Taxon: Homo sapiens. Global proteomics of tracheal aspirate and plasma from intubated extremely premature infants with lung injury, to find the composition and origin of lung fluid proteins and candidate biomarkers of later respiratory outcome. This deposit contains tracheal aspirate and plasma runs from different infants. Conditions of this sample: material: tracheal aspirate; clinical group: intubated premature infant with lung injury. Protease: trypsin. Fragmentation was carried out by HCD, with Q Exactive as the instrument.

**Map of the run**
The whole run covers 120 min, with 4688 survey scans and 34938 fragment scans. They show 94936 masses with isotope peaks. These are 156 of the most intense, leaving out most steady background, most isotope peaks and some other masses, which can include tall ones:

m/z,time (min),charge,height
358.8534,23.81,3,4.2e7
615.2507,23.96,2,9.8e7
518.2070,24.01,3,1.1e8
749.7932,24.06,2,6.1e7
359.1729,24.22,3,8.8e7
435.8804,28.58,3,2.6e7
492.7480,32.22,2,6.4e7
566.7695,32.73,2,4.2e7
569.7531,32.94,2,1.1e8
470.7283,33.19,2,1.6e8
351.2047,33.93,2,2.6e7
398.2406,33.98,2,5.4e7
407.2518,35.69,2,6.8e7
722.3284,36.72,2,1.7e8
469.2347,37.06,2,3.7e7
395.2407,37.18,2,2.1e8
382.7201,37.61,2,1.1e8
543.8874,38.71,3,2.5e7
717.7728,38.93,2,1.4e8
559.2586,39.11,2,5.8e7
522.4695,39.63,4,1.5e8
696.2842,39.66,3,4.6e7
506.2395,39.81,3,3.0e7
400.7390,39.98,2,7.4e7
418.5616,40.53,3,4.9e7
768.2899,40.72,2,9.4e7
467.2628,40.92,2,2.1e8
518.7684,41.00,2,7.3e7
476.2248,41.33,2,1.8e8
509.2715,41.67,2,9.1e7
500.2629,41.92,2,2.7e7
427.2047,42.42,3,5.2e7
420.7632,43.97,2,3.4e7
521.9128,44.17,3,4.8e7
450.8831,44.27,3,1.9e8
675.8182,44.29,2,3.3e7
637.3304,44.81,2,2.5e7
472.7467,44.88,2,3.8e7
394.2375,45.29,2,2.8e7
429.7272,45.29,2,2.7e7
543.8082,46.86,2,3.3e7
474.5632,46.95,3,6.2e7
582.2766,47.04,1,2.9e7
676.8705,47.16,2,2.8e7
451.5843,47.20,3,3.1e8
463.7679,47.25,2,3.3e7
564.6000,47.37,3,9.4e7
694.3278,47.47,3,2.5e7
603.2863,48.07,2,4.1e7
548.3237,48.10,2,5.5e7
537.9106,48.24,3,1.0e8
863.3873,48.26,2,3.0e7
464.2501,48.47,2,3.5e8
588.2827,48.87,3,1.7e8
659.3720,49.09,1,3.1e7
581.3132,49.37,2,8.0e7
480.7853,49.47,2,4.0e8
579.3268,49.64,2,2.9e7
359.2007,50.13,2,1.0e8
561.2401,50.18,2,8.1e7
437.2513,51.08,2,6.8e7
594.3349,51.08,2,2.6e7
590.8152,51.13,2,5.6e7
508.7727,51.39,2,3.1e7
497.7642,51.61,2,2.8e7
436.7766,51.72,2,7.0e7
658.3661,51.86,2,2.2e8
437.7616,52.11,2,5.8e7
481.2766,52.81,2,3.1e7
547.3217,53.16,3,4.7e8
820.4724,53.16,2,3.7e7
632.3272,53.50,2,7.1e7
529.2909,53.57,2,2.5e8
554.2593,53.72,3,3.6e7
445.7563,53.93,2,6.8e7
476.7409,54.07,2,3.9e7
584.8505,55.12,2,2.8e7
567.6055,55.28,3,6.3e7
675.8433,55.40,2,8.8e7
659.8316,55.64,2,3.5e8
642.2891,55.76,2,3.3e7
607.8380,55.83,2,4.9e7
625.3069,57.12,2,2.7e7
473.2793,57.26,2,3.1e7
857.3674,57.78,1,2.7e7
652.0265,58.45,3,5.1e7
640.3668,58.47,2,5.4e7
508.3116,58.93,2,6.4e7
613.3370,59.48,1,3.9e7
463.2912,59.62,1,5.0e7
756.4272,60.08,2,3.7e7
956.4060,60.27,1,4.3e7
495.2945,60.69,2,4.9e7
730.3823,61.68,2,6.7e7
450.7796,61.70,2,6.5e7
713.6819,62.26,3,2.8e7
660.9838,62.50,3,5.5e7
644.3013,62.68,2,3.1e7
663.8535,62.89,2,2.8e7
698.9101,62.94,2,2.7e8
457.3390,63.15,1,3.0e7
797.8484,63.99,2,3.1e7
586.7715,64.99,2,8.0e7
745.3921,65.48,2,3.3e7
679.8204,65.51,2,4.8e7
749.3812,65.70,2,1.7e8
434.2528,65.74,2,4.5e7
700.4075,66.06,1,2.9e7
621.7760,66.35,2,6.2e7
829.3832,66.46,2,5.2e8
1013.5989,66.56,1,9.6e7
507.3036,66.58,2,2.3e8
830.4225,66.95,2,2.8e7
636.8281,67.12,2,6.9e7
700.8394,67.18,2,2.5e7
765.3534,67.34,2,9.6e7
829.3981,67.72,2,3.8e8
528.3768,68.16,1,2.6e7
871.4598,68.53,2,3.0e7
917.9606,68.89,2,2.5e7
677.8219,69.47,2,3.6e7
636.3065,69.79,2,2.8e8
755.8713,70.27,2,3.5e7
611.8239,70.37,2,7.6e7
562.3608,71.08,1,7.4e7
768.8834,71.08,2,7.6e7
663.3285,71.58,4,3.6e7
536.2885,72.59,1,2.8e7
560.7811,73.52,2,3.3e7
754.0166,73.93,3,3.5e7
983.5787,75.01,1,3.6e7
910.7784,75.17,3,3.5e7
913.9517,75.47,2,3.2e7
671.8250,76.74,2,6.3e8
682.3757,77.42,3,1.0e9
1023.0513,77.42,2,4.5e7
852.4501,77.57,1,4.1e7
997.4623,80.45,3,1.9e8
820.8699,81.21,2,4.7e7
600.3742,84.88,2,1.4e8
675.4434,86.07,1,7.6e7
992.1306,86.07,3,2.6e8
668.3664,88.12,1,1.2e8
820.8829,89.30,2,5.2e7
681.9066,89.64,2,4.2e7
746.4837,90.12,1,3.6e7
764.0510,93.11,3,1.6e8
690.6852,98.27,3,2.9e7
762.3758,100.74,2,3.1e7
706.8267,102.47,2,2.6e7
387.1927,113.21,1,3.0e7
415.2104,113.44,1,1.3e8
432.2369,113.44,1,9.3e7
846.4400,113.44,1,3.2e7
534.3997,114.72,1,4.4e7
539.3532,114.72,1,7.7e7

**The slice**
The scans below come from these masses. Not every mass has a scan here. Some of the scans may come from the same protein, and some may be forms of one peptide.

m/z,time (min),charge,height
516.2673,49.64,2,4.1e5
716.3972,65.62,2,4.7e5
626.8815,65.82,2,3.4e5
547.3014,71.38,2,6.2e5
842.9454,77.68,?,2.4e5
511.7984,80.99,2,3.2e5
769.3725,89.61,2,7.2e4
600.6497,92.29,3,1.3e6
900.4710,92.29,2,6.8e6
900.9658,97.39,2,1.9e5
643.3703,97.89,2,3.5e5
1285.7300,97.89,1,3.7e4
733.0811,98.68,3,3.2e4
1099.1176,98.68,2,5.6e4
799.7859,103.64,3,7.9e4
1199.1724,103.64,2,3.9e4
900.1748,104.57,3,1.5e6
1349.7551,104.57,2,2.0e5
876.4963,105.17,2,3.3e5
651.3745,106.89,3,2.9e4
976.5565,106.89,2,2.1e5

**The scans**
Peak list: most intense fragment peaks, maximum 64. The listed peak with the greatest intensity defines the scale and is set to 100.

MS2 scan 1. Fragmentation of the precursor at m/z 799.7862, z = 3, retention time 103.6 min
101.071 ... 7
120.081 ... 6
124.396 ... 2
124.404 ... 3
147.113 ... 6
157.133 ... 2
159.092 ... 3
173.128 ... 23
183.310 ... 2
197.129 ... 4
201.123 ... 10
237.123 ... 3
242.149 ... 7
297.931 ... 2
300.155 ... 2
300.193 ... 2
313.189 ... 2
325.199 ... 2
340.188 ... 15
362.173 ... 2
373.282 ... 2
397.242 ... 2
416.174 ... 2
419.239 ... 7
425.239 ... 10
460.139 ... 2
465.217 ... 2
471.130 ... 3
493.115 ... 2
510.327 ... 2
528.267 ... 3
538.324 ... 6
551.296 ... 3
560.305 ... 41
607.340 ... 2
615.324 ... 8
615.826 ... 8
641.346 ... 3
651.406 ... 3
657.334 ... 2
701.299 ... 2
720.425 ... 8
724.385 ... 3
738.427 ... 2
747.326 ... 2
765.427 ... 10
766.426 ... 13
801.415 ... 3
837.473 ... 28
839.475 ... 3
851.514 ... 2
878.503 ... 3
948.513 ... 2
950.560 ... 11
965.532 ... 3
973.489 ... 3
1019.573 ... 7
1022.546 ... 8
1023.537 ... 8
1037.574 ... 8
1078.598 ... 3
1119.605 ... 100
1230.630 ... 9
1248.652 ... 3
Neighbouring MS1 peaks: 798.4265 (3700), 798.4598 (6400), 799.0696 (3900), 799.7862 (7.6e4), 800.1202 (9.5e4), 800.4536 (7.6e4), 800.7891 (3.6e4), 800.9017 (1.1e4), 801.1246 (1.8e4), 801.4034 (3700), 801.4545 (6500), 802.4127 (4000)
Hits:
- SLPVLDLIDAIQPGSINYDLLK (high, 99%)
Ion assignments:
101.071 ... 7 Imm-Q
120.081 ... 6 unknown
124.396 ... 2 unknown
124.404 ... 3 unknown
147.113 ... 6 y1
157.133 ... 2 unknown
159.092 ... 3 unknown
173.128 ... 23 a2
183.310 ... 2 unknown
197.129 ... 4 int(PV)
201.123 ... 10 b2
237.123 ... 3 unknown
242.149 ... 7 int(IQ)
297.931 ... 2 unknown
300.155 ... 2 int(IDA)
300.193 ... 2 unknown
313.189 ... 2 int(AIQ)
325.199 ... 2 unknown
340.188 ... 15 unknown
362.173 ... 2 unknown
373.282 ... 2 y3
397.242 ... 2 b4
416.174 ... 2 unknown
419.239 ... 7 unknown
425.239 ... 10 int(PVLD)
460.139 ... 2 unknown
465.217 ... 2 unknown
471.130 ... 3 unknown
493.115 ... 2 unknown
510.327 ... 2 b5
528.267 ... 3 unknown
538.324 ... 6 int(PVLDL)
551.296 ... 3 y10-18(2+)
560.305 ... 41 y10(2+)
607.340 ... 2 b6-18
615.324 ... 8 y11-18(2+)
615.826 ... 8 y11-17(2+)
641.346 ... 3 unknown
651.406 ... 3 int(PVLDLI)
657.334 ... 2 unknown
701.299 ... 2 unknown
720.425 ... 8 b7-18
724.385 ... 3 unknown
738.427 ... 2 b7
747.326 ... 2 unknown
765.427 ... 10 y6
766.426 ... 13 unknown
801.415 ... 3 unknown
837.473 ... 28 unknown
839.475 ... 3 unknown
851.514 ... 2 b8
878.503 ... 3 y7
948.513 ... 2 y8-17
950.560 ... 11 unknown
965.532 ... 3 y8
973.489 ... 3 unknown
1019.573 ... 7 b10-18
1022.546 ... 8 y9
1023.537 ... 8 unknown
1037.574 ... 8 b10
1078.598 ... 3 unknown
1119.605 ... 100 y10
1230.630 ... 9 y11-17
1248.652 ... 3 unknown

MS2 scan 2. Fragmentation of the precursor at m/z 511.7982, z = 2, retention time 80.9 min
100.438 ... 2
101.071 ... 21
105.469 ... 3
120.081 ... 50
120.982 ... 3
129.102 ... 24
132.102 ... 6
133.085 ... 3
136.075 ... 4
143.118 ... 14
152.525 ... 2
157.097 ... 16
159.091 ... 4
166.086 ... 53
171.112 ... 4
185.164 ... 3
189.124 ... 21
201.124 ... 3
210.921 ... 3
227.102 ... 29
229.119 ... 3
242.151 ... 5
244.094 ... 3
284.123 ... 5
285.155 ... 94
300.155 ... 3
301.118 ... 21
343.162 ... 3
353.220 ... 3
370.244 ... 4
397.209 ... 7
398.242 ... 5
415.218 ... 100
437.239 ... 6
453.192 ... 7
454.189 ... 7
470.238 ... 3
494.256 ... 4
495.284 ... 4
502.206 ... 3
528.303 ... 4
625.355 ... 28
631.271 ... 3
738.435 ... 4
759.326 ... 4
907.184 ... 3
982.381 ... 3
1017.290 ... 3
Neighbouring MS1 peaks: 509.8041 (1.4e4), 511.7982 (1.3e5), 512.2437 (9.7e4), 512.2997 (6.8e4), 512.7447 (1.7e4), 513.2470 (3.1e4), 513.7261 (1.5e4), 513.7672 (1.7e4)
Hits:
- GVQIPLPEGI (high, 99%)
Ion assignments:
100.438 ... 2 unknown
101.071 ... 21 Imm-Q
105.469 ... 3 unknown
120.081 ... 50 unknown
120.982 ... 3 unknown
129.102 ... 24 a2
132.102 ... 6 y1
133.085 ... 3 unknown
136.075 ... 4 unknown
143.118 ... 14 unknown
152.525 ... 2 unknown
157.097 ... 16 b2
159.091 ... 4 unknown
166.086 ... 53 unknown
171.112 ... 4 y2-18
185.164 ... 3 unknown
189.124 ... 21 y2
201.124 ... 3 unknown
210.921 ... 3 unknown
227.102 ... 29 int(PE)
229.119 ... 3 unknown
242.151 ... 5 int(QI)
244.094 ... 3 unknown
284.123 ... 5 int(PEG)
285.155 ... 94 b3
300.155 ... 3 y3-18
301.118 ... 21 unknown
343.162 ... 3 unknown
353.220 ... 3 unknown
370.244 ... 4 a4
397.209 ... 7 y4-18
398.242 ... 5 b4
415.218 ... 100 y4
437.239 ... 6 int(PLPE)
453.192 ... 7 unknown
454.189 ... 7 unknown
470.238 ... 3 unknown
494.256 ... 4 unknown
495.284 ... 4 unknown
502.206 ... 3 unknown
528.303 ... 4 y5
625.355 ... 28 y6
631.271 ... 3 unknown
738.435 ... 4 y7
759.326 ... 4 unknown
907.184 ... 3 unknown
982.381 ... 3 unknown
1017.290 ... 3 unknown

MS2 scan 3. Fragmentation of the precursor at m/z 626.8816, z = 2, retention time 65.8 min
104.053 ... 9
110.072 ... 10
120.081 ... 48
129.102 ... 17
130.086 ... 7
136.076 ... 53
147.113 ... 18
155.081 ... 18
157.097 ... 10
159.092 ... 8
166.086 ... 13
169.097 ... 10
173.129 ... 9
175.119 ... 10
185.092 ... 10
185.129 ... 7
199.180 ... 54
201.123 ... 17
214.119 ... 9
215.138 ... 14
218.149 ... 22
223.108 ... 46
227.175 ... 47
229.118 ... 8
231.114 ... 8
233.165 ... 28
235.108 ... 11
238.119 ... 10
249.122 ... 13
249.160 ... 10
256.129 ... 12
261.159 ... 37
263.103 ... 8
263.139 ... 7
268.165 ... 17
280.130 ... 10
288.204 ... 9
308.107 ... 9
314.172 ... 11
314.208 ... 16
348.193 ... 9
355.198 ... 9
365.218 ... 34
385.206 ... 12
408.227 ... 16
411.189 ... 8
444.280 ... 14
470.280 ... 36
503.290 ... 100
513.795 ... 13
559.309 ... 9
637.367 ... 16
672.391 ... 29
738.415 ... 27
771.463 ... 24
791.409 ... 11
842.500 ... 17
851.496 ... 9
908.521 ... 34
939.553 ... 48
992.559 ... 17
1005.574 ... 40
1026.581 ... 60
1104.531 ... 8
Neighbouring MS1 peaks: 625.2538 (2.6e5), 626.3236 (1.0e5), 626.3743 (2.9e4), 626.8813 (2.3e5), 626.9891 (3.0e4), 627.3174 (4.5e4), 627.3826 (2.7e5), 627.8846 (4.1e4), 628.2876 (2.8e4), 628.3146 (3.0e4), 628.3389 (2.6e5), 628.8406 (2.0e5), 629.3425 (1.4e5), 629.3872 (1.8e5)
Hits:
- LLSPAVIDSPLK (high, 99%)
Ion assignments:
104.053 ... 9 unknown
110.072 ... 10 unknown
120.081 ... 48 unknown
129.102 ... 17 y1-18
130.086 ... 7 y1-17
136.076 ... 53 unknown
147.113 ... 18 y1
155.081 ... 18 unknown
157.097 ... 10 unknown
159.092 ... 8 unknown
166.086 ... 13 unknown
169.097 ... 10 unknown
173.129 ... 9 unknown
175.119 ... 10 unknown
185.092 ... 10 unknown
185.129 ... 7 unknown
199.180 ... 54 a2
201.123 ... 17 unknown
214.119 ... 9 unknown
215.138 ... 14 unknown
218.149 ... 22 unknown
223.108 ... 46 unknown
227.175 ... 47 b2
229.118 ... 8 unknown
231.114 ... 8 unknown
233.165 ... 28 unknown
235.108 ... 11 unknown
238.119 ... 10 int(SPA-18)
249.122 ... 13 unknown
249.160 ... 10 unknown
256.129 ... 12 int(SPA)
261.159 ... 37 unknown
263.103 ... 8 unknown
263.139 ... 7 unknown
268.165 ... 17 int(PAV)
280.130 ... 10 unknown
288.204 ... 9 unknown
308.107 ... 9 unknown
314.172 ... 11 unknown
314.208 ... 16 b3
348.193 ... 9 unknown
355.198 ... 9 int(SPAV)
365.218 ... 34 unknown
385.206 ... 12 unknown
408.227 ... 16 unknown
411.189 ... 8 unknown
444.280 ... 14 y4
470.280 ... 36 y9(2+)
503.290 ... 100 unknown
513.795 ... 13 y10(2+)
559.309 ... 9 y5
637.367 ... 16 unknown
672.391 ... 29 y6
738.415 ... 27 unknown
771.463 ... 24 y7
791.409 ... 11 unknown
842.500 ... 17 y8
851.496 ... 9 unknown
908.521 ... 34 unknown
939.553 ... 48 y9
992.559 ... 17 unknown
1005.574 ... 40 unknown
1026.581 ... 60 y10
1104.531 ... 8 unknown

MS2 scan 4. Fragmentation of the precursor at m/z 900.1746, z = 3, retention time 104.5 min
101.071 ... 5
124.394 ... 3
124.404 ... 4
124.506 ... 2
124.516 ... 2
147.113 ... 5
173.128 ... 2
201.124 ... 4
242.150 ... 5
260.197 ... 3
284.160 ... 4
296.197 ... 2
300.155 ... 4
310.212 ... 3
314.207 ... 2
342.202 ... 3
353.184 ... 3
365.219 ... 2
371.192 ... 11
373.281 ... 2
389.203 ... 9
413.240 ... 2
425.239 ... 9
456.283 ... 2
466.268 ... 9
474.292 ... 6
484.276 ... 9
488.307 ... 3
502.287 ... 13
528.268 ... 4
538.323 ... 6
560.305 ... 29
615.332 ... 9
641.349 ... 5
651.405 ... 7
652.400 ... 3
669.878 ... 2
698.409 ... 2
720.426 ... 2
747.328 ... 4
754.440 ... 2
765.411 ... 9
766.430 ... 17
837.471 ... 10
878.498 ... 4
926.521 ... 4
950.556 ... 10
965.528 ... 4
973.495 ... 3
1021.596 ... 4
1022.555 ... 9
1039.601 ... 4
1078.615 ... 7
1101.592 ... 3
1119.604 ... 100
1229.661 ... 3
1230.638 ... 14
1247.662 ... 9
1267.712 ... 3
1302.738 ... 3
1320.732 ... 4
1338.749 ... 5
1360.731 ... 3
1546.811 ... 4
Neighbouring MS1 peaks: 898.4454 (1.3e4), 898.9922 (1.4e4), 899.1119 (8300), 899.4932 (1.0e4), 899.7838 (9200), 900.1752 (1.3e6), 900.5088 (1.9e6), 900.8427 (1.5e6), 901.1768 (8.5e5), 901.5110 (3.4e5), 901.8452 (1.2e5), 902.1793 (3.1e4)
Compared with scan 1, the neutral mass is about 301.17 Da heavier. Recurring here: scan 1's y1, y3, y6, y7, y8, y9, y10 and y10(2+). Moved by the same mass: that scan's b2 to 502.287 (b5 here), b4 to 698.409 (b7 here), b7 to 1039.601 (b10 here), b10 to 1338.749 (b13 here).
Hits:
- ISTSLPVLDLIDAIQPGSINYDLLK (high, 99%)
Ion assignments:
101.071 ... 5 Imm-Q
124.394 ... 3 unknown
124.404 ... 4 unknown
124.506 ... 2 unknown
124.516 ... 2 unknown
147.113 ... 5 y1
173.128 ... 2 a2
201.124 ... 4 b2
242.150 ... 5 int(IQ)
260.197 ... 3 y2
284.160 ... 4 b3-18
296.197 ... 2 unknown
300.155 ... 4 int(IDA)
310.212 ... 3 int(LPV)
314.207 ... 2 unknown
342.202 ... 3 int(LDL)
353.184 ... 3 unknown
365.219 ... 2 unknown
371.192 ... 11 b4-18
373.281 ... 2 y3
389.203 ... 9 b4
413.240 ... 2 int(LIDA)
425.239 ... 9 int(PVLD)
456.283 ... 2 unknown
466.268 ... 9 unknown
474.292 ... 6 a5
484.276 ... 9 b5-18
488.307 ... 3 y4
502.287 ... 13 b5
528.268 ... 4 unknown
538.323 ... 6 int(PVLDL)
560.305 ... 29 y10(2+)
615.332 ... 9 y11-18(2+)
641.349 ... 5 unknown
651.405 ... 7 int(PVLDLI)
652.400 ... 3 unknown
669.878 ... 2 unknown
698.409 ... 2 b7
720.426 ... 2 unknown
747.328 ... 4 unknown
754.440 ... 2 unknown
765.411 ... 9 y6
766.430 ... 17 unknown
837.471 ... 10 unknown
878.498 ... 4 y7
926.521 ... 4 b9
950.556 ... 10 unknown
965.528 ... 4 y8
973.495 ... 3 unknown
1021.596 ... 4 b10-18
1022.555 ... 9 y9
1039.601 ... 4 b10
1078.615 ... 7 unknown
1101.592 ... 3 y10-18
1119.604 ... 100 y10
1229.661 ... 3 y11-18
1230.638 ... 14 y11-17
1247.662 ... 9 y11
1267.712 ... 3 b12
1302.738 ... 3 unknown
1320.732 ... 4 b13-18
1338.749 ... 5 b13
1360.731 ... 3 unknown
1546.811 ... 4 y14

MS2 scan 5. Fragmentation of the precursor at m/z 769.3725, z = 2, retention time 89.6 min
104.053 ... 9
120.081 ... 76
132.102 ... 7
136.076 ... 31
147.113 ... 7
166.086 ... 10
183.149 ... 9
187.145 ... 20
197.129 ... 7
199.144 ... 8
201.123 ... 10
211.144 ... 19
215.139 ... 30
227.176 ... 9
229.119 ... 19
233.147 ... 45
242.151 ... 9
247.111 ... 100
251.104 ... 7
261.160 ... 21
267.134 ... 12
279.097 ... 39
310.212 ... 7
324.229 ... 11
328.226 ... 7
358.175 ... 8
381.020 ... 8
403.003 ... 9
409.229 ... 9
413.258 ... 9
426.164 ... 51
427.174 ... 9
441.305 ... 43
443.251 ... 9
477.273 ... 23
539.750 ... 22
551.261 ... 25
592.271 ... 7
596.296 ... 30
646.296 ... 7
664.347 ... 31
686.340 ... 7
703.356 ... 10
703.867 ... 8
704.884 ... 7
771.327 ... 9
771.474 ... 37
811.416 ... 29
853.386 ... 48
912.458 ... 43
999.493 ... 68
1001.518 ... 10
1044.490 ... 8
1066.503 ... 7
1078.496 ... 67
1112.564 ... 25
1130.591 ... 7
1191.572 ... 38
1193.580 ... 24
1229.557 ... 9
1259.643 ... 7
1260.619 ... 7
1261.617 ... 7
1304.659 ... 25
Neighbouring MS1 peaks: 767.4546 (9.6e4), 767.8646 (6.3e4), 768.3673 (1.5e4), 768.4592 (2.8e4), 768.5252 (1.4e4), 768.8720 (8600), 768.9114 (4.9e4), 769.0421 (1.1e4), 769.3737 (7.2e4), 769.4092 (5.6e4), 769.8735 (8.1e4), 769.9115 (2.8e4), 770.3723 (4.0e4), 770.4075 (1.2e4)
Hits:
- YDFLSTFITSGMR (high, 99%)
Ion assignments:
104.053 ... 9 Imm-M
120.081 ... 76 Imm-F
132.102 ... 7 unknown
136.076 ... 31 Imm-Y
147.113 ... 7 unknown
166.086 ... 10 unknown
183.149 ... 9 unknown
187.145 ... 20 unknown
197.129 ... 7 unknown
199.144 ... 8 unknown
201.123 ... 10 unknown
211.144 ... 19 unknown
215.139 ... 30 unknown
227.176 ... 9 unknown
229.119 ... 19 unknown
233.147 ... 45 unknown
242.151 ... 9 unknown
247.111 ... 100 unknown
251.104 ... 7 a2
261.160 ... 21 unknown
267.134 ... 12 unknown
279.097 ... 39 b2
310.212 ... 7 unknown
324.229 ... 11 unknown
328.226 ... 7 unknown
358.175 ... 8 unknown
381.020 ... 8 unknown
403.003 ... 9 unknown
409.229 ... 9 unknown
413.258 ... 9 unknown
426.164 ... 51 b3
427.174 ... 9 unknown
441.305 ... 43 unknown
443.251 ... 9 unknown
477.273 ... 23 unknown
539.750 ... 22 unknown
551.261 ... 25 y5
592.271 ... 7 unknown
596.296 ... 30 unknown
646.296 ... 7 unknown
664.347 ... 31 y6
686.340 ... 7 unknown
703.356 ... 10 unknown
703.867 ... 8 unknown
704.884 ... 7 unknown
771.327 ... 9 unknown
771.474 ... 37 unknown
811.416 ... 29 y7
853.386 ... 48 unknown
912.458 ... 43 y8
999.493 ... 68 y9
1001.518 ... 10 unknown
1044.490 ... 8 unknown
1066.503 ... 7 unknown
1078.496 ... 67 unknown
1112.564 ... 25 y10
1130.591 ... 7 unknown
1191.572 ... 38 unknown
1193.580 ... 24 unknown
1229.557 ... 9 unknown
1259.643 ... 7 y11
1260.619 ... 7 unknown
1261.617 ... 7 unknown
1304.659 ... 25 unknown

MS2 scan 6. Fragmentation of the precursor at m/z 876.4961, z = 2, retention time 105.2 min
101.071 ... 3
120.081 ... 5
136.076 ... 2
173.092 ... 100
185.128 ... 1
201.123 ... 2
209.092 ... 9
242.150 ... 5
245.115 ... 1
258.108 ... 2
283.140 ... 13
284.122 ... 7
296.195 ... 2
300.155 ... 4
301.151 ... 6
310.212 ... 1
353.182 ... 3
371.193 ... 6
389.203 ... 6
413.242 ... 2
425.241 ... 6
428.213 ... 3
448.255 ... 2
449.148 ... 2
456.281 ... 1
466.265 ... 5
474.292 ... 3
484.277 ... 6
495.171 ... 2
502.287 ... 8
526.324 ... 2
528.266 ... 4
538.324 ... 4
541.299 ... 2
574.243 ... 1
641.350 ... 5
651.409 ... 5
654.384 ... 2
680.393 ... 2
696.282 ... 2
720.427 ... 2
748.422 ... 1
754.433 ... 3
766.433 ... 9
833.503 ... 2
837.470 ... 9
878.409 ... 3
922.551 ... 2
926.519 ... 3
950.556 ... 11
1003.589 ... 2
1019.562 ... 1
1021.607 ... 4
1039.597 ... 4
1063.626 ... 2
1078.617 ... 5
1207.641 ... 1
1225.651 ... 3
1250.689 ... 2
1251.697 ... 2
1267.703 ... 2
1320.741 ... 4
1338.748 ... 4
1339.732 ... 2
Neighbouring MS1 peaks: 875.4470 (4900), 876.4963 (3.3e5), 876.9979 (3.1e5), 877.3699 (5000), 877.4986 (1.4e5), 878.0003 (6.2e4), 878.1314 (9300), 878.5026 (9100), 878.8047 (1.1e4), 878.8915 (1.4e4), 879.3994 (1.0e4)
Relative to scan 4, the neutral mass is about 946.52 Da lighter. The peaks in common include that scan's b2, b4, b5, b9, b10, b12 and b13.
Hits:
- ISTSLPVLDLIDAIQPG (high, 99%)
Ion assignments:
101.071 ... 3 Imm-Q
120.081 ... 5 unknown
136.076 ... 2 unknown
173.092 ... 100 y2
185.128 ... 1 int(AI)
201.123 ... 2 b2
209.092 ... 9 unknown
242.150 ... 5 int(IQ)
245.115 ... 1 unknown
258.108 ... 2 unknown
283.140 ... 13 y3-18
284.122 ... 7 y3-17
296.195 ... 2 unknown
300.155 ... 4 int(IDA)
301.151 ... 6 y3
310.212 ... 1 int(LPV)
353.182 ... 3 unknown
371.193 ... 6 b4-18
389.203 ... 6 b4
413.242 ... 2 int(LIDA)
425.241 ... 6 int(PVLD)
428.213 ... 3 int(DAIQ)
448.255 ... 2 unknown
449.148 ... 2 unknown
456.281 ... 1 unknown
466.265 ... 5 unknown
474.292 ... 3 a5
484.277 ... 6 b5-18
495.171 ... 2 unknown
502.287 ... 8 b5
526.324 ... 2 unknown
528.266 ... 4 unknown
538.324 ... 4 int(PVLDL)
541.299 ... 2 unknown
574.243 ... 1 unknown
641.350 ... 5 unknown
651.409 ... 5 int(PVLDLI)
654.384 ... 2 unknown
680.393 ... 2 b7-18
696.282 ... 2 unknown
720.427 ... 2 unknown
748.422 ... 1 unknown
754.433 ... 3 unknown
766.433 ... 9 unknown
833.503 ... 2 unknown
837.470 ... 9 unknown
878.409 ... 3 unknown
922.551 ... 2 unknown
926.519 ... 3 b9
950.556 ... 11 unknown
1003.589 ... 2 unknown
1019.562 ... 1 unknown
1021.607 ... 4 unknown
1039.597 ... 4 b10
1063.626 ... 2 unknown
1078.617 ... 5 unknown
1207.641 ... 1 unknown
1225.651 ... 3 unknown
1250.689 ... 2 y12
1251.697 ... 2 y12 iso1
1267.703 ... 2 b12
1320.741 ... 4 b13-18
1338.748 ... 4 b13
1339.732 ... 2 unknown

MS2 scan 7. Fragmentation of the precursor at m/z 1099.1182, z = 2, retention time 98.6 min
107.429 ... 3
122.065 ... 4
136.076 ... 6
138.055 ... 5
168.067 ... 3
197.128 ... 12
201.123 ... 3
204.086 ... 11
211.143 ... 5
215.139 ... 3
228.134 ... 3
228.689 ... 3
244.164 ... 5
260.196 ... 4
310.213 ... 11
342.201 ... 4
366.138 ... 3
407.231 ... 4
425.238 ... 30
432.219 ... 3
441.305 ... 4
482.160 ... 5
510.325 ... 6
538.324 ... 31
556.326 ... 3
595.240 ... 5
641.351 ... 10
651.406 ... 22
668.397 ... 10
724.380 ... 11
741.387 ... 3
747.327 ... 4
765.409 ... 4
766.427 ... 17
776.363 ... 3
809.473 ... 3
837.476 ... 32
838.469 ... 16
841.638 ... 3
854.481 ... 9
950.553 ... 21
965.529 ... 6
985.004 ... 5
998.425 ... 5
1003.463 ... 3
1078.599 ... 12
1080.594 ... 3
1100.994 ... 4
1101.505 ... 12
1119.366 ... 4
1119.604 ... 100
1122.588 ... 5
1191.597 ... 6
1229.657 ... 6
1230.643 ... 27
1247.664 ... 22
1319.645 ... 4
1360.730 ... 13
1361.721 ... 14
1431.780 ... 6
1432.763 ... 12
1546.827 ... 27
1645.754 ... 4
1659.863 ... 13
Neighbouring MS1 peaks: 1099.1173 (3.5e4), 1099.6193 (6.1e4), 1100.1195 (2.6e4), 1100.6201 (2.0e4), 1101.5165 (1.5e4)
Against scan 1, this peptide measures about 200.11 Da lighter. Recurring here: that scan's y6, y8 and y10. Moved by the same mass: scan 1's b4 to 197.128 (b2 here), b5 to 310.213 (b3 here), b7 to 538.324 (b5 here), b8 to 651.406 (b6 here), b10 to 837.476 (b8 here).
Hits:
- PVLDLIDAIQPGSINYDLLK (high, 99%)
Ion assignments:
107.429 ... 3 unknown
122.065 ... 4 unknown
136.076 ... 6 Imm-Y
138.055 ... 5 unknown
168.067 ... 3 unknown
197.128 ... 12 b2
201.123 ... 3 int(SI)
204.086 ... 11 unknown
211.143 ... 5 unknown
215.139 ... 3 unknown
228.134 ... 3 int(IN)
228.689 ... 3 unknown
244.164 ... 5 unknown
260.196 ... 4 y2
310.213 ... 11 b3
342.201 ... 4 int(LDL)
366.138 ... 3 unknown
407.231 ... 4 b4-18
425.238 ... 30 b4
432.219 ... 3 unknown
441.305 ... 4 unknown
482.160 ... 5 unknown
510.325 ... 6 a5
538.324 ... 31 b5
556.326 ... 3 unknown
595.240 ... 5 unknown
641.351 ... 10 unknown
651.406 ... 22 b6
668.397 ... 10 unknown
724.380 ... 11 unknown
741.387 ... 3 unknown
747.327 ... 4 unknown
765.409 ... 4 y6
766.427 ... 17 b7
776.363 ... 3 unknown
809.473 ... 3 a8
837.476 ... 32 b8
838.469 ... 16 unknown
841.638 ... 3 unknown
854.481 ... 9 unknown
950.553 ... 21 b9
965.529 ... 6 y8
985.004 ... 5 unknown
998.425 ... 5 unknown
1003.463 ... 3 unknown
1078.599 ... 12 b10
1080.594 ... 3 unknown
1100.994 ... 4 unknown
1101.505 ... 12 unknown
1119.366 ... 4 unknown
1119.604 ... 100 y10
1122.588 ... 5 unknown
1191.597 ... 6 unknown
1229.657 ... 6 y11-18
1230.643 ... 27 y11-17
1247.664 ... 22 y11
1319.645 ... 4 unknown
1360.730 ... 13 y12
1361.721 ... 14 unknown
1431.780 ... 6 y13
1432.763 ... 12 unknown
1546.827 ... 27 b15
1645.754 ... 4 unknown
1659.863 ... 13 y15

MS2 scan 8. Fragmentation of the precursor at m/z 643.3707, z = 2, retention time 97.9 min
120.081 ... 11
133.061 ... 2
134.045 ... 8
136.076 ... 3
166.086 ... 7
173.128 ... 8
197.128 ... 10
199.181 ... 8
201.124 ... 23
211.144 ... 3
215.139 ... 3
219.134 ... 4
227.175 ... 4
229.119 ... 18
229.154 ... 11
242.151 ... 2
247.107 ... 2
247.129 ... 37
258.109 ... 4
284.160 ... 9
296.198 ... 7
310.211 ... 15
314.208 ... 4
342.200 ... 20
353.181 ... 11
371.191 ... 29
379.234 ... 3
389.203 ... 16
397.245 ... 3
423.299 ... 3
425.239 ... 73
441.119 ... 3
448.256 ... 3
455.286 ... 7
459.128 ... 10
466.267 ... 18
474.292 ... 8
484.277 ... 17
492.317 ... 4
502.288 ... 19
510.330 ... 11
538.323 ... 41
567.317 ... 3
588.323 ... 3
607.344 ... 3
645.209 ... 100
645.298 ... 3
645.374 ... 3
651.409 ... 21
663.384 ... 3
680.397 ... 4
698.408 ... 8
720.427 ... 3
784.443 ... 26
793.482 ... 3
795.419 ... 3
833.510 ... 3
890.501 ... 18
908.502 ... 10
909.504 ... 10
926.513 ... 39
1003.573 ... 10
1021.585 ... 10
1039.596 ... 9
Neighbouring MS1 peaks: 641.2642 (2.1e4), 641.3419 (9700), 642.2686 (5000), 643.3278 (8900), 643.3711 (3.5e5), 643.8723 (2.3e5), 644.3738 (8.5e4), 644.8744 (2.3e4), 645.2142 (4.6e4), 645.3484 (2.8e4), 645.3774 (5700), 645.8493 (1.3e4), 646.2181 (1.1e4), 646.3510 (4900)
Compared with scan 6, the neutral mass is about 466.25 Da lighter. Shared peaks include scan 6's b2, b4, b5, b9 and b10. Shifted by that mass: that scan's y12 to 784.443 (y7 here).
Hits:
- ISTSLPVLDLID (high, 99%)
Ion assignments:
120.081 ... 11 unknown
133.061 ... 2 unknown
134.045 ... 8 y1
136.076 ... 3 unknown
166.086 ... 7 unknown
173.128 ... 8 a2
197.128 ... 10 unknown
199.181 ... 8 unknown
201.124 ... 23 b2
211.144 ... 3 unknown
215.139 ... 3 unknown
219.134 ... 4 unknown
227.175 ... 4 unknown
229.119 ... 18 y2-18
229.154 ... 11 unknown
242.151 ... 2 unknown
247.107 ... 2 unknown
247.129 ... 37 y2
258.109 ... 4 unknown
284.160 ... 9 b3-18
296.198 ... 7 unknown
310.211 ... 15 int(LPV)
314.208 ... 4 unknown
342.200 ... 20 y3-18
353.181 ... 11 unknown
371.191 ... 29 b4-18
379.234 ... 3 unknown
389.203 ... 16 b4
397.245 ... 3 int(SLPV)
423.299 ... 3 int(LPVL)
425.239 ... 73 int(PVLD)
441.119 ... 3 unknown
448.256 ... 3 unknown
455.286 ... 7 int(LDLI)
459.128 ... 10 unknown
466.267 ... 18 unknown
474.292 ... 8 a5
484.277 ... 17 b5-18
492.317 ... 4 unknown
502.288 ... 19 b5
510.330 ... 11 unknown
538.323 ... 41 int(PVLDL)
567.317 ... 3 unknown
588.323 ... 3 y5
607.344 ... 3 unknown
645.209 ... 100 unknown
645.298 ... 3 unknown
645.374 ... 3 unknown
651.409 ... 21 int(PVLDLI)
663.384 ... 3 unknown
680.397 ... 4 b7-18
698.408 ... 8 b7
720.427 ... 3 unknown
784.443 ... 26 y7
793.482 ... 3 b8-18
795.419 ... 3 unknown
833.510 ... 3 unknown
890.501 ... 18 unknown
908.502 ... 10 b9-18
909.504 ... 10 b9-18 iso1
926.513 ... 39 b9
1003.573 ... 10 unknown
1021.585 ... 10 b10-18
1039.596 ... 9 b10

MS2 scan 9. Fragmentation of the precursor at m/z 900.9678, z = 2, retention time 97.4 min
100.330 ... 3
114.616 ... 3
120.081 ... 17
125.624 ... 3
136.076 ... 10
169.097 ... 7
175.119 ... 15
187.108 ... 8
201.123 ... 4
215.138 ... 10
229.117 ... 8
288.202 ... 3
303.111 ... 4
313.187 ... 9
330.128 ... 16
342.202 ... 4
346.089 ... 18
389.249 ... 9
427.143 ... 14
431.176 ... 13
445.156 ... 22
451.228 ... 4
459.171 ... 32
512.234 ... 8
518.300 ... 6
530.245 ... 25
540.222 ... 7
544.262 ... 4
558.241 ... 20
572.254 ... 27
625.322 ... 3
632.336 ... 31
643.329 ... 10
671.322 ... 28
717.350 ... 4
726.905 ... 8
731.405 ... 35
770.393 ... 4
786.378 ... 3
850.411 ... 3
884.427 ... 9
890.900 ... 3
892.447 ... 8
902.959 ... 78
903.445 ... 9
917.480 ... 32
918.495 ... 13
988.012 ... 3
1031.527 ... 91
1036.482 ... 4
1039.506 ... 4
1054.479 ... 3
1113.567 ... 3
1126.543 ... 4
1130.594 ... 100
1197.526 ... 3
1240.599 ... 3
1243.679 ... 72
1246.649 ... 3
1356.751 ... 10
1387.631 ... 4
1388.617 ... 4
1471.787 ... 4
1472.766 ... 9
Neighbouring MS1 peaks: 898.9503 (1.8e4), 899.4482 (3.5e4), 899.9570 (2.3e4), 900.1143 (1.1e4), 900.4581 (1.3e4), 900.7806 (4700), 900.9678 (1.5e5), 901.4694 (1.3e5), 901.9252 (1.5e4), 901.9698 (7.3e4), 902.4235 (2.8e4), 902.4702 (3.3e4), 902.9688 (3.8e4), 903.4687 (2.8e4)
Hits:
- VN[+0.9840]DDIIVNWVNETLR (fairly high, 90%)
Ion assignments:
100.330 ... 3 unknown
114.616 ... 3 unknown
120.081 ... 17 unknown
125.624 ... 3 unknown
136.076 ... 10 unknown
169.097 ... 7 unknown
175.119 ... 15 y1
187.108 ... 8 a2
201.123 ... 4 int(DI-28)
215.138 ... 10 int(TL)
229.117 ... 8 int(DI)
288.202 ... 3 y2
303.111 ... 4 unknown
313.187 ... 9 unknown
330.128 ... 16 b3
342.202 ... 4 int(DII)
346.089 ... 18 int(N[+0.9840]DD)
389.249 ... 9 y3
427.143 ... 14 b4-18
431.176 ... 13 unknown
445.156 ... 22 b4
451.228 ... 4 unknown
459.171 ... 32 int(N[+0.9840]DDI)
512.234 ... 8 unknown
518.300 ... 6 y4
530.245 ... 25 a5
540.222 ... 7 b5-18
544.262 ... 4 unknown
558.241 ... 20 b5
572.254 ... 27 unknown
625.322 ... 3 unknown
632.336 ... 31 y5
643.329 ... 10 a6
671.322 ... 28 b6
717.350 ... 4 unknown
726.905 ... 8 unknown
731.405 ... 35 y6
770.393 ... 4 b7
786.378 ... 3 unknown
850.411 ... 3 unknown
884.427 ... 9 b8
890.900 ... 3 unknown
892.447 ... 8 precursor-17(2+)
902.959 ... 78 unknown
903.445 ... 9 unknown
917.480 ... 32 y7
918.495 ... 13 unknown
988.012 ... 3 unknown
1031.527 ... 91 y8
1036.482 ... 4 unknown
1039.506 ... 4 unknown
1054.479 ... 3 unknown
1113.567 ... 3 y9-17
1126.543 ... 4 unknown
1130.594 ... 100 y9
1197.526 ... 3 unknown
1240.599 ... 3 unknown
1243.679 ... 72 y10
1246.649 ... 3 unknown
1356.751 ... 10 y11
1387.631 ... 4 unknown
1388.617 ... 4 unknown
1471.787 ... 4 y12
1472.766 ... 9 unknown

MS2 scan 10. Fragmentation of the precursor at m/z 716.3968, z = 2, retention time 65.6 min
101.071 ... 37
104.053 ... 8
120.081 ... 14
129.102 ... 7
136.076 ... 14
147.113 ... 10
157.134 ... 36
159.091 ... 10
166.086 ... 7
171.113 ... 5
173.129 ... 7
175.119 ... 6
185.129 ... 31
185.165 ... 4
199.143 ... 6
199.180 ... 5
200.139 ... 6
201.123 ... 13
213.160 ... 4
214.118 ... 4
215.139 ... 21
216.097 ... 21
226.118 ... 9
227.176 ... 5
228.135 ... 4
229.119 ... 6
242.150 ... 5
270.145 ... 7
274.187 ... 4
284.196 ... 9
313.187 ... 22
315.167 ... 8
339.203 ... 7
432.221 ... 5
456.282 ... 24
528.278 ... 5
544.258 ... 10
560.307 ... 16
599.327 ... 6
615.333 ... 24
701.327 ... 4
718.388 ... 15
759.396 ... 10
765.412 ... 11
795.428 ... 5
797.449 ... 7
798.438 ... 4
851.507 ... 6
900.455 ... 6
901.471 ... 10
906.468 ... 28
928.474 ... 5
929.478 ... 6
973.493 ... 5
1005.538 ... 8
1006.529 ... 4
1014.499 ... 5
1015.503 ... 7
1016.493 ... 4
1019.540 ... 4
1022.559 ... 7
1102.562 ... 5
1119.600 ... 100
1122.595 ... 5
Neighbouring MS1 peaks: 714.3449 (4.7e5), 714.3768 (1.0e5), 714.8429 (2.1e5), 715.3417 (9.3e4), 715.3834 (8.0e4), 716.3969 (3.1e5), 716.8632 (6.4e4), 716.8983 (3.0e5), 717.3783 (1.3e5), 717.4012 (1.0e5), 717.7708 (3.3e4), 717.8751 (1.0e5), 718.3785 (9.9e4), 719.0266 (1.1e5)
Relative to scan 1, the neutral mass is about 965.56 Da lighter. Shared peaks include that scan's y1, y6, y9, y10 and y10(2+).
Hits:
- AIQPGSINYDLLK (medium, 75%)
- another sequence or form (very low, 25%)
Ion assignments:
101.071 ... 37 Imm-Q
104.053 ... 8 unknown
120.081 ... 14 unknown
129.102 ... 7 y1-18
136.076 ... 14 Imm-Y
147.113 ... 10 y1
157.134 ... 36 a2
159.091 ... 10 unknown
166.086 ... 7 unknown
171.113 ... 5 unknown
173.129 ... 7 unknown
175.119 ... 6 unknown
185.129 ... 31 b2
185.165 ... 4 unknown
199.143 ... 6 unknown
199.180 ... 5 unknown
200.139 ... 6 unknown
201.123 ... 13 unknown
213.160 ... 4 unknown
214.118 ... 4 unknown
215.139 ... 21 unknown
216.097 ... 21 unknown
226.118 ... 9 unknown
227.176 ... 5 unknown
228.135 ... 4 unknown
229.119 ... 6 unknown
242.150 ... 5 unknown
270.145 ... 7 unknown
274.187 ... 4 unknown
284.196 ... 9 unknown
313.187 ... 22 b3
315.167 ... 8 int(SIN)
339.203 ... 7 int(IQP)
432.221 ... 5 unknown
456.282 ... 24 unknown
528.278 ... 5 unknown
544.258 ... 10 unknown
560.307 ... 16 y10(2+)
599.327 ... 6 unknown
615.333 ... 24 y11-18(2+)
701.327 ... 4 unknown
718.388 ... 15 unknown
759.396 ... 10 unknown
765.412 ... 11 y6
795.428 ... 5 unknown
797.449 ... 7 unknown
798.438 ... 4 unknown
851.507 ... 6 unknown
900.455 ... 6 unknown
901.471 ... 10 unknown
906.468 ... 28 unknown
928.474 ... 5 unknown
929.478 ... 6 unknown
973.493 ... 5 unknown
1005.538 ... 8 y9-17
1006.529 ... 4 unknown
1014.499 ... 5 unknown
1015.503 ... 7 unknown
1016.493 ... 4 unknown
1019.540 ... 4 unknown
1022.559 ... 7 y9
1102.562 ... 5 y10-17
1119.600 ... 100 y10
1122.595 ... 5 unknown

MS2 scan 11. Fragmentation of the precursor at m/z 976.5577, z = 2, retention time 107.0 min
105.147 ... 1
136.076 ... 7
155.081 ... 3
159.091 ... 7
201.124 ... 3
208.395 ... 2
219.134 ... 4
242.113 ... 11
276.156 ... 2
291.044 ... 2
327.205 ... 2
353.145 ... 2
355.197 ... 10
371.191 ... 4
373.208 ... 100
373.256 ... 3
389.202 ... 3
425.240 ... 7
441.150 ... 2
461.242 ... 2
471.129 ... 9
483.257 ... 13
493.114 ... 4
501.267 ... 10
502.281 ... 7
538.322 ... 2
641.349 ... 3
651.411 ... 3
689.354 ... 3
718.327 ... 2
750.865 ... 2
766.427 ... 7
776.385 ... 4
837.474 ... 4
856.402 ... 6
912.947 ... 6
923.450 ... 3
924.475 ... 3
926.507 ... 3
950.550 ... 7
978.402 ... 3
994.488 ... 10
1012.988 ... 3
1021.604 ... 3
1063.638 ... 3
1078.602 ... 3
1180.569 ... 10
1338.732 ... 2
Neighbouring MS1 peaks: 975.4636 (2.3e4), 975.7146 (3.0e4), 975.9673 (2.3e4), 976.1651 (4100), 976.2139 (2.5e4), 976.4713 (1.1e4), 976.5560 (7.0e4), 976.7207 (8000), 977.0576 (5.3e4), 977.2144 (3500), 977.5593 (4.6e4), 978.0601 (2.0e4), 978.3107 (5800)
Against scan 6, this peptide measures about 200.12 Da heavier. The peaks in common include scan 6's b2, b4, b5, b9 and b13. Moved by the same mass: scan 6's y2 to 373.208 (y4 here), y3 to 501.267 (y5 here).
Hits:
- ISTSLPVLDLIDAIQPGSI (high, 99%)
Ion assignments:
105.147 ... 1 unknown
136.076 ... 7 unknown
155.081 ... 3 int(PG)
159.091 ... 7 unknown
201.124 ... 3 b2
208.395 ... 2 unknown
219.134 ... 4 y2
242.113 ... 11 int(PGS)
276.156 ... 2 y3
291.044 ... 2 unknown
327.205 ... 2 unknown
353.145 ... 2 unknown
355.197 ... 10 y4-18
371.191 ... 4 b4-18
373.208 ... 100 y4
373.256 ... 3 unknown
389.202 ... 3 b4
425.240 ... 7 int(PVLD)
441.150 ... 2 unknown
461.242 ... 2 unknown
471.129 ... 9 unknown
483.257 ... 13 y5-18
493.114 ... 4 unknown
501.267 ... 10 y5
502.281 ... 7 b5
538.322 ... 2 int(PVLDL)
641.349 ... 3 unknown
651.411 ... 3 int(PVLDLI)
689.354 ... 3 unknown
718.327 ... 2 unknown
750.865 ... 2 unknown
766.427 ... 7 unknown
776.385 ... 4 unknown
837.474 ... 4 unknown
856.402 ... 6 unknown
912.947 ... 6 unknown
923.450 ... 3 unknown
924.475 ... 3 unknown
926.507 ... 3 b9
950.550 ... 7 unknown
978.402 ... 3 unknown
994.488 ... 10 unknown
1012.988 ... 3 unknown
1021.604 ... 3 b10-18
1063.638 ... 3 unknown
1078.602 ... 3 unknown
1180.569 ... 10 unknown
1338.732 ... 2 b13

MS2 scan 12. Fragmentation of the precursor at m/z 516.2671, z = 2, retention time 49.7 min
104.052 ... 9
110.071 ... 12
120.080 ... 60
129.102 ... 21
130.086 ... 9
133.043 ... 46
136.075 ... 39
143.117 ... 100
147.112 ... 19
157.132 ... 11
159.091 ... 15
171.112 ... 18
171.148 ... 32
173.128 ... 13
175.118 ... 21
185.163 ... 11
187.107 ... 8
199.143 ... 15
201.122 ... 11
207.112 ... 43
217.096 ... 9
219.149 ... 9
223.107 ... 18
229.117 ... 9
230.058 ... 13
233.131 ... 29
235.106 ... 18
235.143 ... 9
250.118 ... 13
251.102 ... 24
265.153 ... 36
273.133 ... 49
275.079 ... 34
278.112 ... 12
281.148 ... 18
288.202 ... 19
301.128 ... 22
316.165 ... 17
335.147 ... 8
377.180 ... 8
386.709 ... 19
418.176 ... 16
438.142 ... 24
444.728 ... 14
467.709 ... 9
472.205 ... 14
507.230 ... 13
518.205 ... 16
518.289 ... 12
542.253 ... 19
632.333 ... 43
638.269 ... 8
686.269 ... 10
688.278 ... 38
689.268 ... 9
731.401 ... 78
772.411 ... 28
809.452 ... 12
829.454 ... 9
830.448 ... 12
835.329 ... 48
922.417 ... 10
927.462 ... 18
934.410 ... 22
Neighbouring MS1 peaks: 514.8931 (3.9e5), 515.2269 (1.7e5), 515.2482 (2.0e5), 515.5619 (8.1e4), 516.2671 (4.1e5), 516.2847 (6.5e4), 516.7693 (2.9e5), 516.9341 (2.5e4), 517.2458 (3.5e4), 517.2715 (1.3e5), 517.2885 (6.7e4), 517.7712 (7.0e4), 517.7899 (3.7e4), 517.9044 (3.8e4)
Against scan 9, this peptide measures about 769.40 Da lighter. The peaks in common include that scan's y1, y2, y4, y5 and y6.
Hits:
- NWVNETLR (high, 98%)
Ion assignments:
104.052 ... 9 unknown
110.071 ... 12 unknown
120.080 ... 60 unknown
129.102 ... 21 unknown
130.086 ... 9 unknown
133.043 ... 46 unknown
136.075 ... 39 unknown
143.117 ... 100 unknown
147.112 ... 19 unknown
157.132 ... 11 unknown
159.091 ... 15 Imm-W
171.112 ... 18 unknown
171.148 ... 32 unknown
173.128 ... 13 unknown
175.118 ... 21 y1
185.163 ... 11 unknown
187.107 ... 8 unknown
199.143 ... 15 unknown
201.122 ... 11 unknown
207.112 ... 43 unknown
217.096 ... 9 unknown
219.149 ... 9 unknown
223.107 ... 18 unknown
229.117 ... 9 unknown
230.058 ... 13 unknown
233.131 ... 29 unknown
235.106 ... 18 unknown
235.143 ... 9 unknown
250.118 ... 13 unknown
251.102 ... 24 unknown
265.153 ... 36 unknown
273.133 ... 49 a2
275.079 ... 34 unknown
278.112 ... 12 unknown
281.148 ... 18 unknown
288.202 ... 19 y2
301.128 ... 22 b2
316.165 ... 17 unknown
335.147 ... 8 unknown
377.180 ... 8 unknown
386.709 ... 19 unknown
418.176 ... 16 unknown
438.142 ... 24 unknown
444.728 ... 14 unknown
467.709 ... 9 unknown
472.205 ... 14 unknown
507.230 ... 13 unknown
518.205 ... 16 unknown
518.289 ... 12 y4
542.253 ... 19 unknown
632.333 ... 43 y5
638.269 ... 8 unknown
686.269 ... 10 unknown
688.278 ... 38 unknown
689.268 ... 9 unknown
731.401 ... 78 y6
772.411 ... 28 unknown
809.452 ... 12 unknown
829.454 ... 9 unknown
830.448 ... 12 unknown
835.329 ... 48 unknown
922.417 ... 10 unknown
927.462 ... 18 unknown
934.410 ... 22 unknown

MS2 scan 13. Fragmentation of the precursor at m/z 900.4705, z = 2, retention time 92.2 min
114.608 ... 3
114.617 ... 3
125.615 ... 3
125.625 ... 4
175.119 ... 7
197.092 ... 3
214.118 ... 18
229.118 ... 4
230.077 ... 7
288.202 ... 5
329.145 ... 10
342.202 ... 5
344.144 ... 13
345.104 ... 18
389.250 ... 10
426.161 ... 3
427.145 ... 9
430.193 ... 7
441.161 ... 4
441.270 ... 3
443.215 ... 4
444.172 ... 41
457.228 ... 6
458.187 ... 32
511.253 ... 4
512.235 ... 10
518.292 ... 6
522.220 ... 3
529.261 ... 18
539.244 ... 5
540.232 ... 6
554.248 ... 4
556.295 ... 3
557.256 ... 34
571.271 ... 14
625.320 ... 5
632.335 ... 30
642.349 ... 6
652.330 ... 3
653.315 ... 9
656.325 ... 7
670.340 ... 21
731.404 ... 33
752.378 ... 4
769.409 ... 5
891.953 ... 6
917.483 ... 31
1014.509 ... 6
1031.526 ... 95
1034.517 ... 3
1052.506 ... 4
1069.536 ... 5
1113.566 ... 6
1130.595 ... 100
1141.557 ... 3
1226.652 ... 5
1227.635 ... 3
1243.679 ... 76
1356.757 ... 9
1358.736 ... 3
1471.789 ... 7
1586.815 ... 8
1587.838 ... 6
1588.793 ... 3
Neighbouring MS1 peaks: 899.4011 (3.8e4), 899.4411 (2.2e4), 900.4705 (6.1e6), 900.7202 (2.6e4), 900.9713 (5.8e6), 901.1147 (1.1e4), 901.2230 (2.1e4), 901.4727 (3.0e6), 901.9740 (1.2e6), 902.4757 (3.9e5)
Against scan 9, this peptide measures about 0.99 Da lighter. Shared peaks include scan 9's y5, y6, y7, y8, y9, y10, y11 and y12. Shifted by that mass: that scan's b4 to 444.172, b5 to 557.256, b6 to 670.340, b7 to 769.409.
Hits:
- VNDDIIVNWVNETLR (high, 98%)
Ion assignments:
114.608 ... 3 unknown
114.617 ... 3 unknown
125.615 ... 3 unknown
125.625 ... 4 unknown
175.119 ... 7 y1
197.092 ... 3 b2-17
214.118 ... 18 b2
229.118 ... 4 int(DI)
230.077 ... 7 int(ND)
288.202 ... 5 y2
329.145 ... 10 b3
342.202 ... 5 int(DII)
344.144 ... 13 int(DDI)
345.104 ... 18 int(NDD)
389.250 ... 10 y3
426.161 ... 3 b4-18
427.145 ... 9 b4-17
430.193 ... 7 unknown
441.161 ... 4 unknown
441.270 ... 3 int(DIIV)
443.215 ... 4 unknown
444.172 ... 41 b4
457.228 ... 6 int(DDII)
458.187 ... 32 int(NDDI)
511.253 ... 4 unknown
512.235 ... 10 unknown
518.292 ... 6 y4
522.220 ... 3 unknown
529.261 ... 18 a5
539.244 ... 5 b5-18
540.232 ... 6 b5-17
554.248 ... 4 unknown
556.295 ... 3 unknown
557.256 ... 34 b5
571.271 ... 14 unknown
625.320 ... 5 unknown
632.335 ... 30 y5
642.349 ... 6 a6
652.330 ... 3 b6-18
653.315 ... 9 b6-17
656.325 ... 7 unknown
670.340 ... 21 b6
731.404 ... 33 y6
752.378 ... 4 b7-17
769.409 ... 5 b7
891.953 ... 6 precursor-17(2+)
917.483 ... 31 y7
1014.509 ... 6 y8-17
1031.526 ... 95 y8
1034.517 ... 3 unknown
1052.506 ... 4 b9-17
1069.536 ... 5 b9
1113.566 ... 6 y9-17
1130.595 ... 100 y9
1141.557 ... 3 unknown
1226.652 ... 5 y10-17
1227.635 ... 3 unknown
1243.679 ... 76 y10
1356.757 ... 9 y11
1358.736 ... 3 unknown
1471.789 ... 7 y12
1586.815 ... 8 y13
1587.838 ... 6 unknown
1588.793 ... 3 unknown

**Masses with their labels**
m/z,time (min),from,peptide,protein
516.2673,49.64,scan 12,NWVNETLR,LCP1
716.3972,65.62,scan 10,AIQPGSINYDLLK (uncertain),"LCP1, if the peptide is right"
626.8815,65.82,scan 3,LLSPAVIDSPLK,PLTP
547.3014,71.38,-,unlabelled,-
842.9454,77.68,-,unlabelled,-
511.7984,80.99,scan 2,GVQIPLPEGI,PLTP
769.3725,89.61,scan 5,YDFLSTFITSGMR,PLTP
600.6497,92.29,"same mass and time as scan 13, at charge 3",VNDDIIVNWVNETLR,LCP1
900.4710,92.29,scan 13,VNDDIIVNWVNETLR,LCP1
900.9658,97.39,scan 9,VN[+0.9840]DDIIVNWVNETLR,LCP1
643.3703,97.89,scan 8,ISTSLPVLDLID,LCP1 (or a close relative)
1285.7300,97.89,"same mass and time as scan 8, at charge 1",ISTSLPVLDLID,LCP1 (or a close relative)
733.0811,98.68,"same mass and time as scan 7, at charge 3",PVLDLIDAIQPGSINYDLLK,LCP1
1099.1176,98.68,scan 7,PVLDLIDAIQPGSINYDLLK,LCP1
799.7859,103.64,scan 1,SLPVLDLIDAIQPGSINYDLLK,LCP1
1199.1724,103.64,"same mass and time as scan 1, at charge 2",SLPVLDLIDAIQPGSINYDLLK,LCP1
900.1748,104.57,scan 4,ISTSLPVLDLIDAIQPGSINYDLLK,LCP1
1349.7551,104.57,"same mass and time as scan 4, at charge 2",ISTSLPVLDLIDAIQPGSINYDLLK,LCP1
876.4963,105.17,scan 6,ISTSLPVLDLIDAIQPG,LCP1
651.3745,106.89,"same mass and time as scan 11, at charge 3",ISTSLPVLDLIDAIQPGSI,LCP1
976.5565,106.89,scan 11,ISTSLPVLDLIDAIQPGSI,LCP1

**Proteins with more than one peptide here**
- Scans 1, 4, 6, 7, 8, 9, 11, 12 and 13: 8 peptides of Plastin-2 (LCP1, P13796). These scans cover residues 516-530 and 546-570 of its 627 residues. 1 of the peptides could also come from a close relative. Scan 10 may belong here too.
- Scans 2, 3 and 5: 3 peptides of Phospholipid transfer protein (PLTP, P55058). These scans cover residues 165-177, 313-324 and 433-442 of its 493 residues.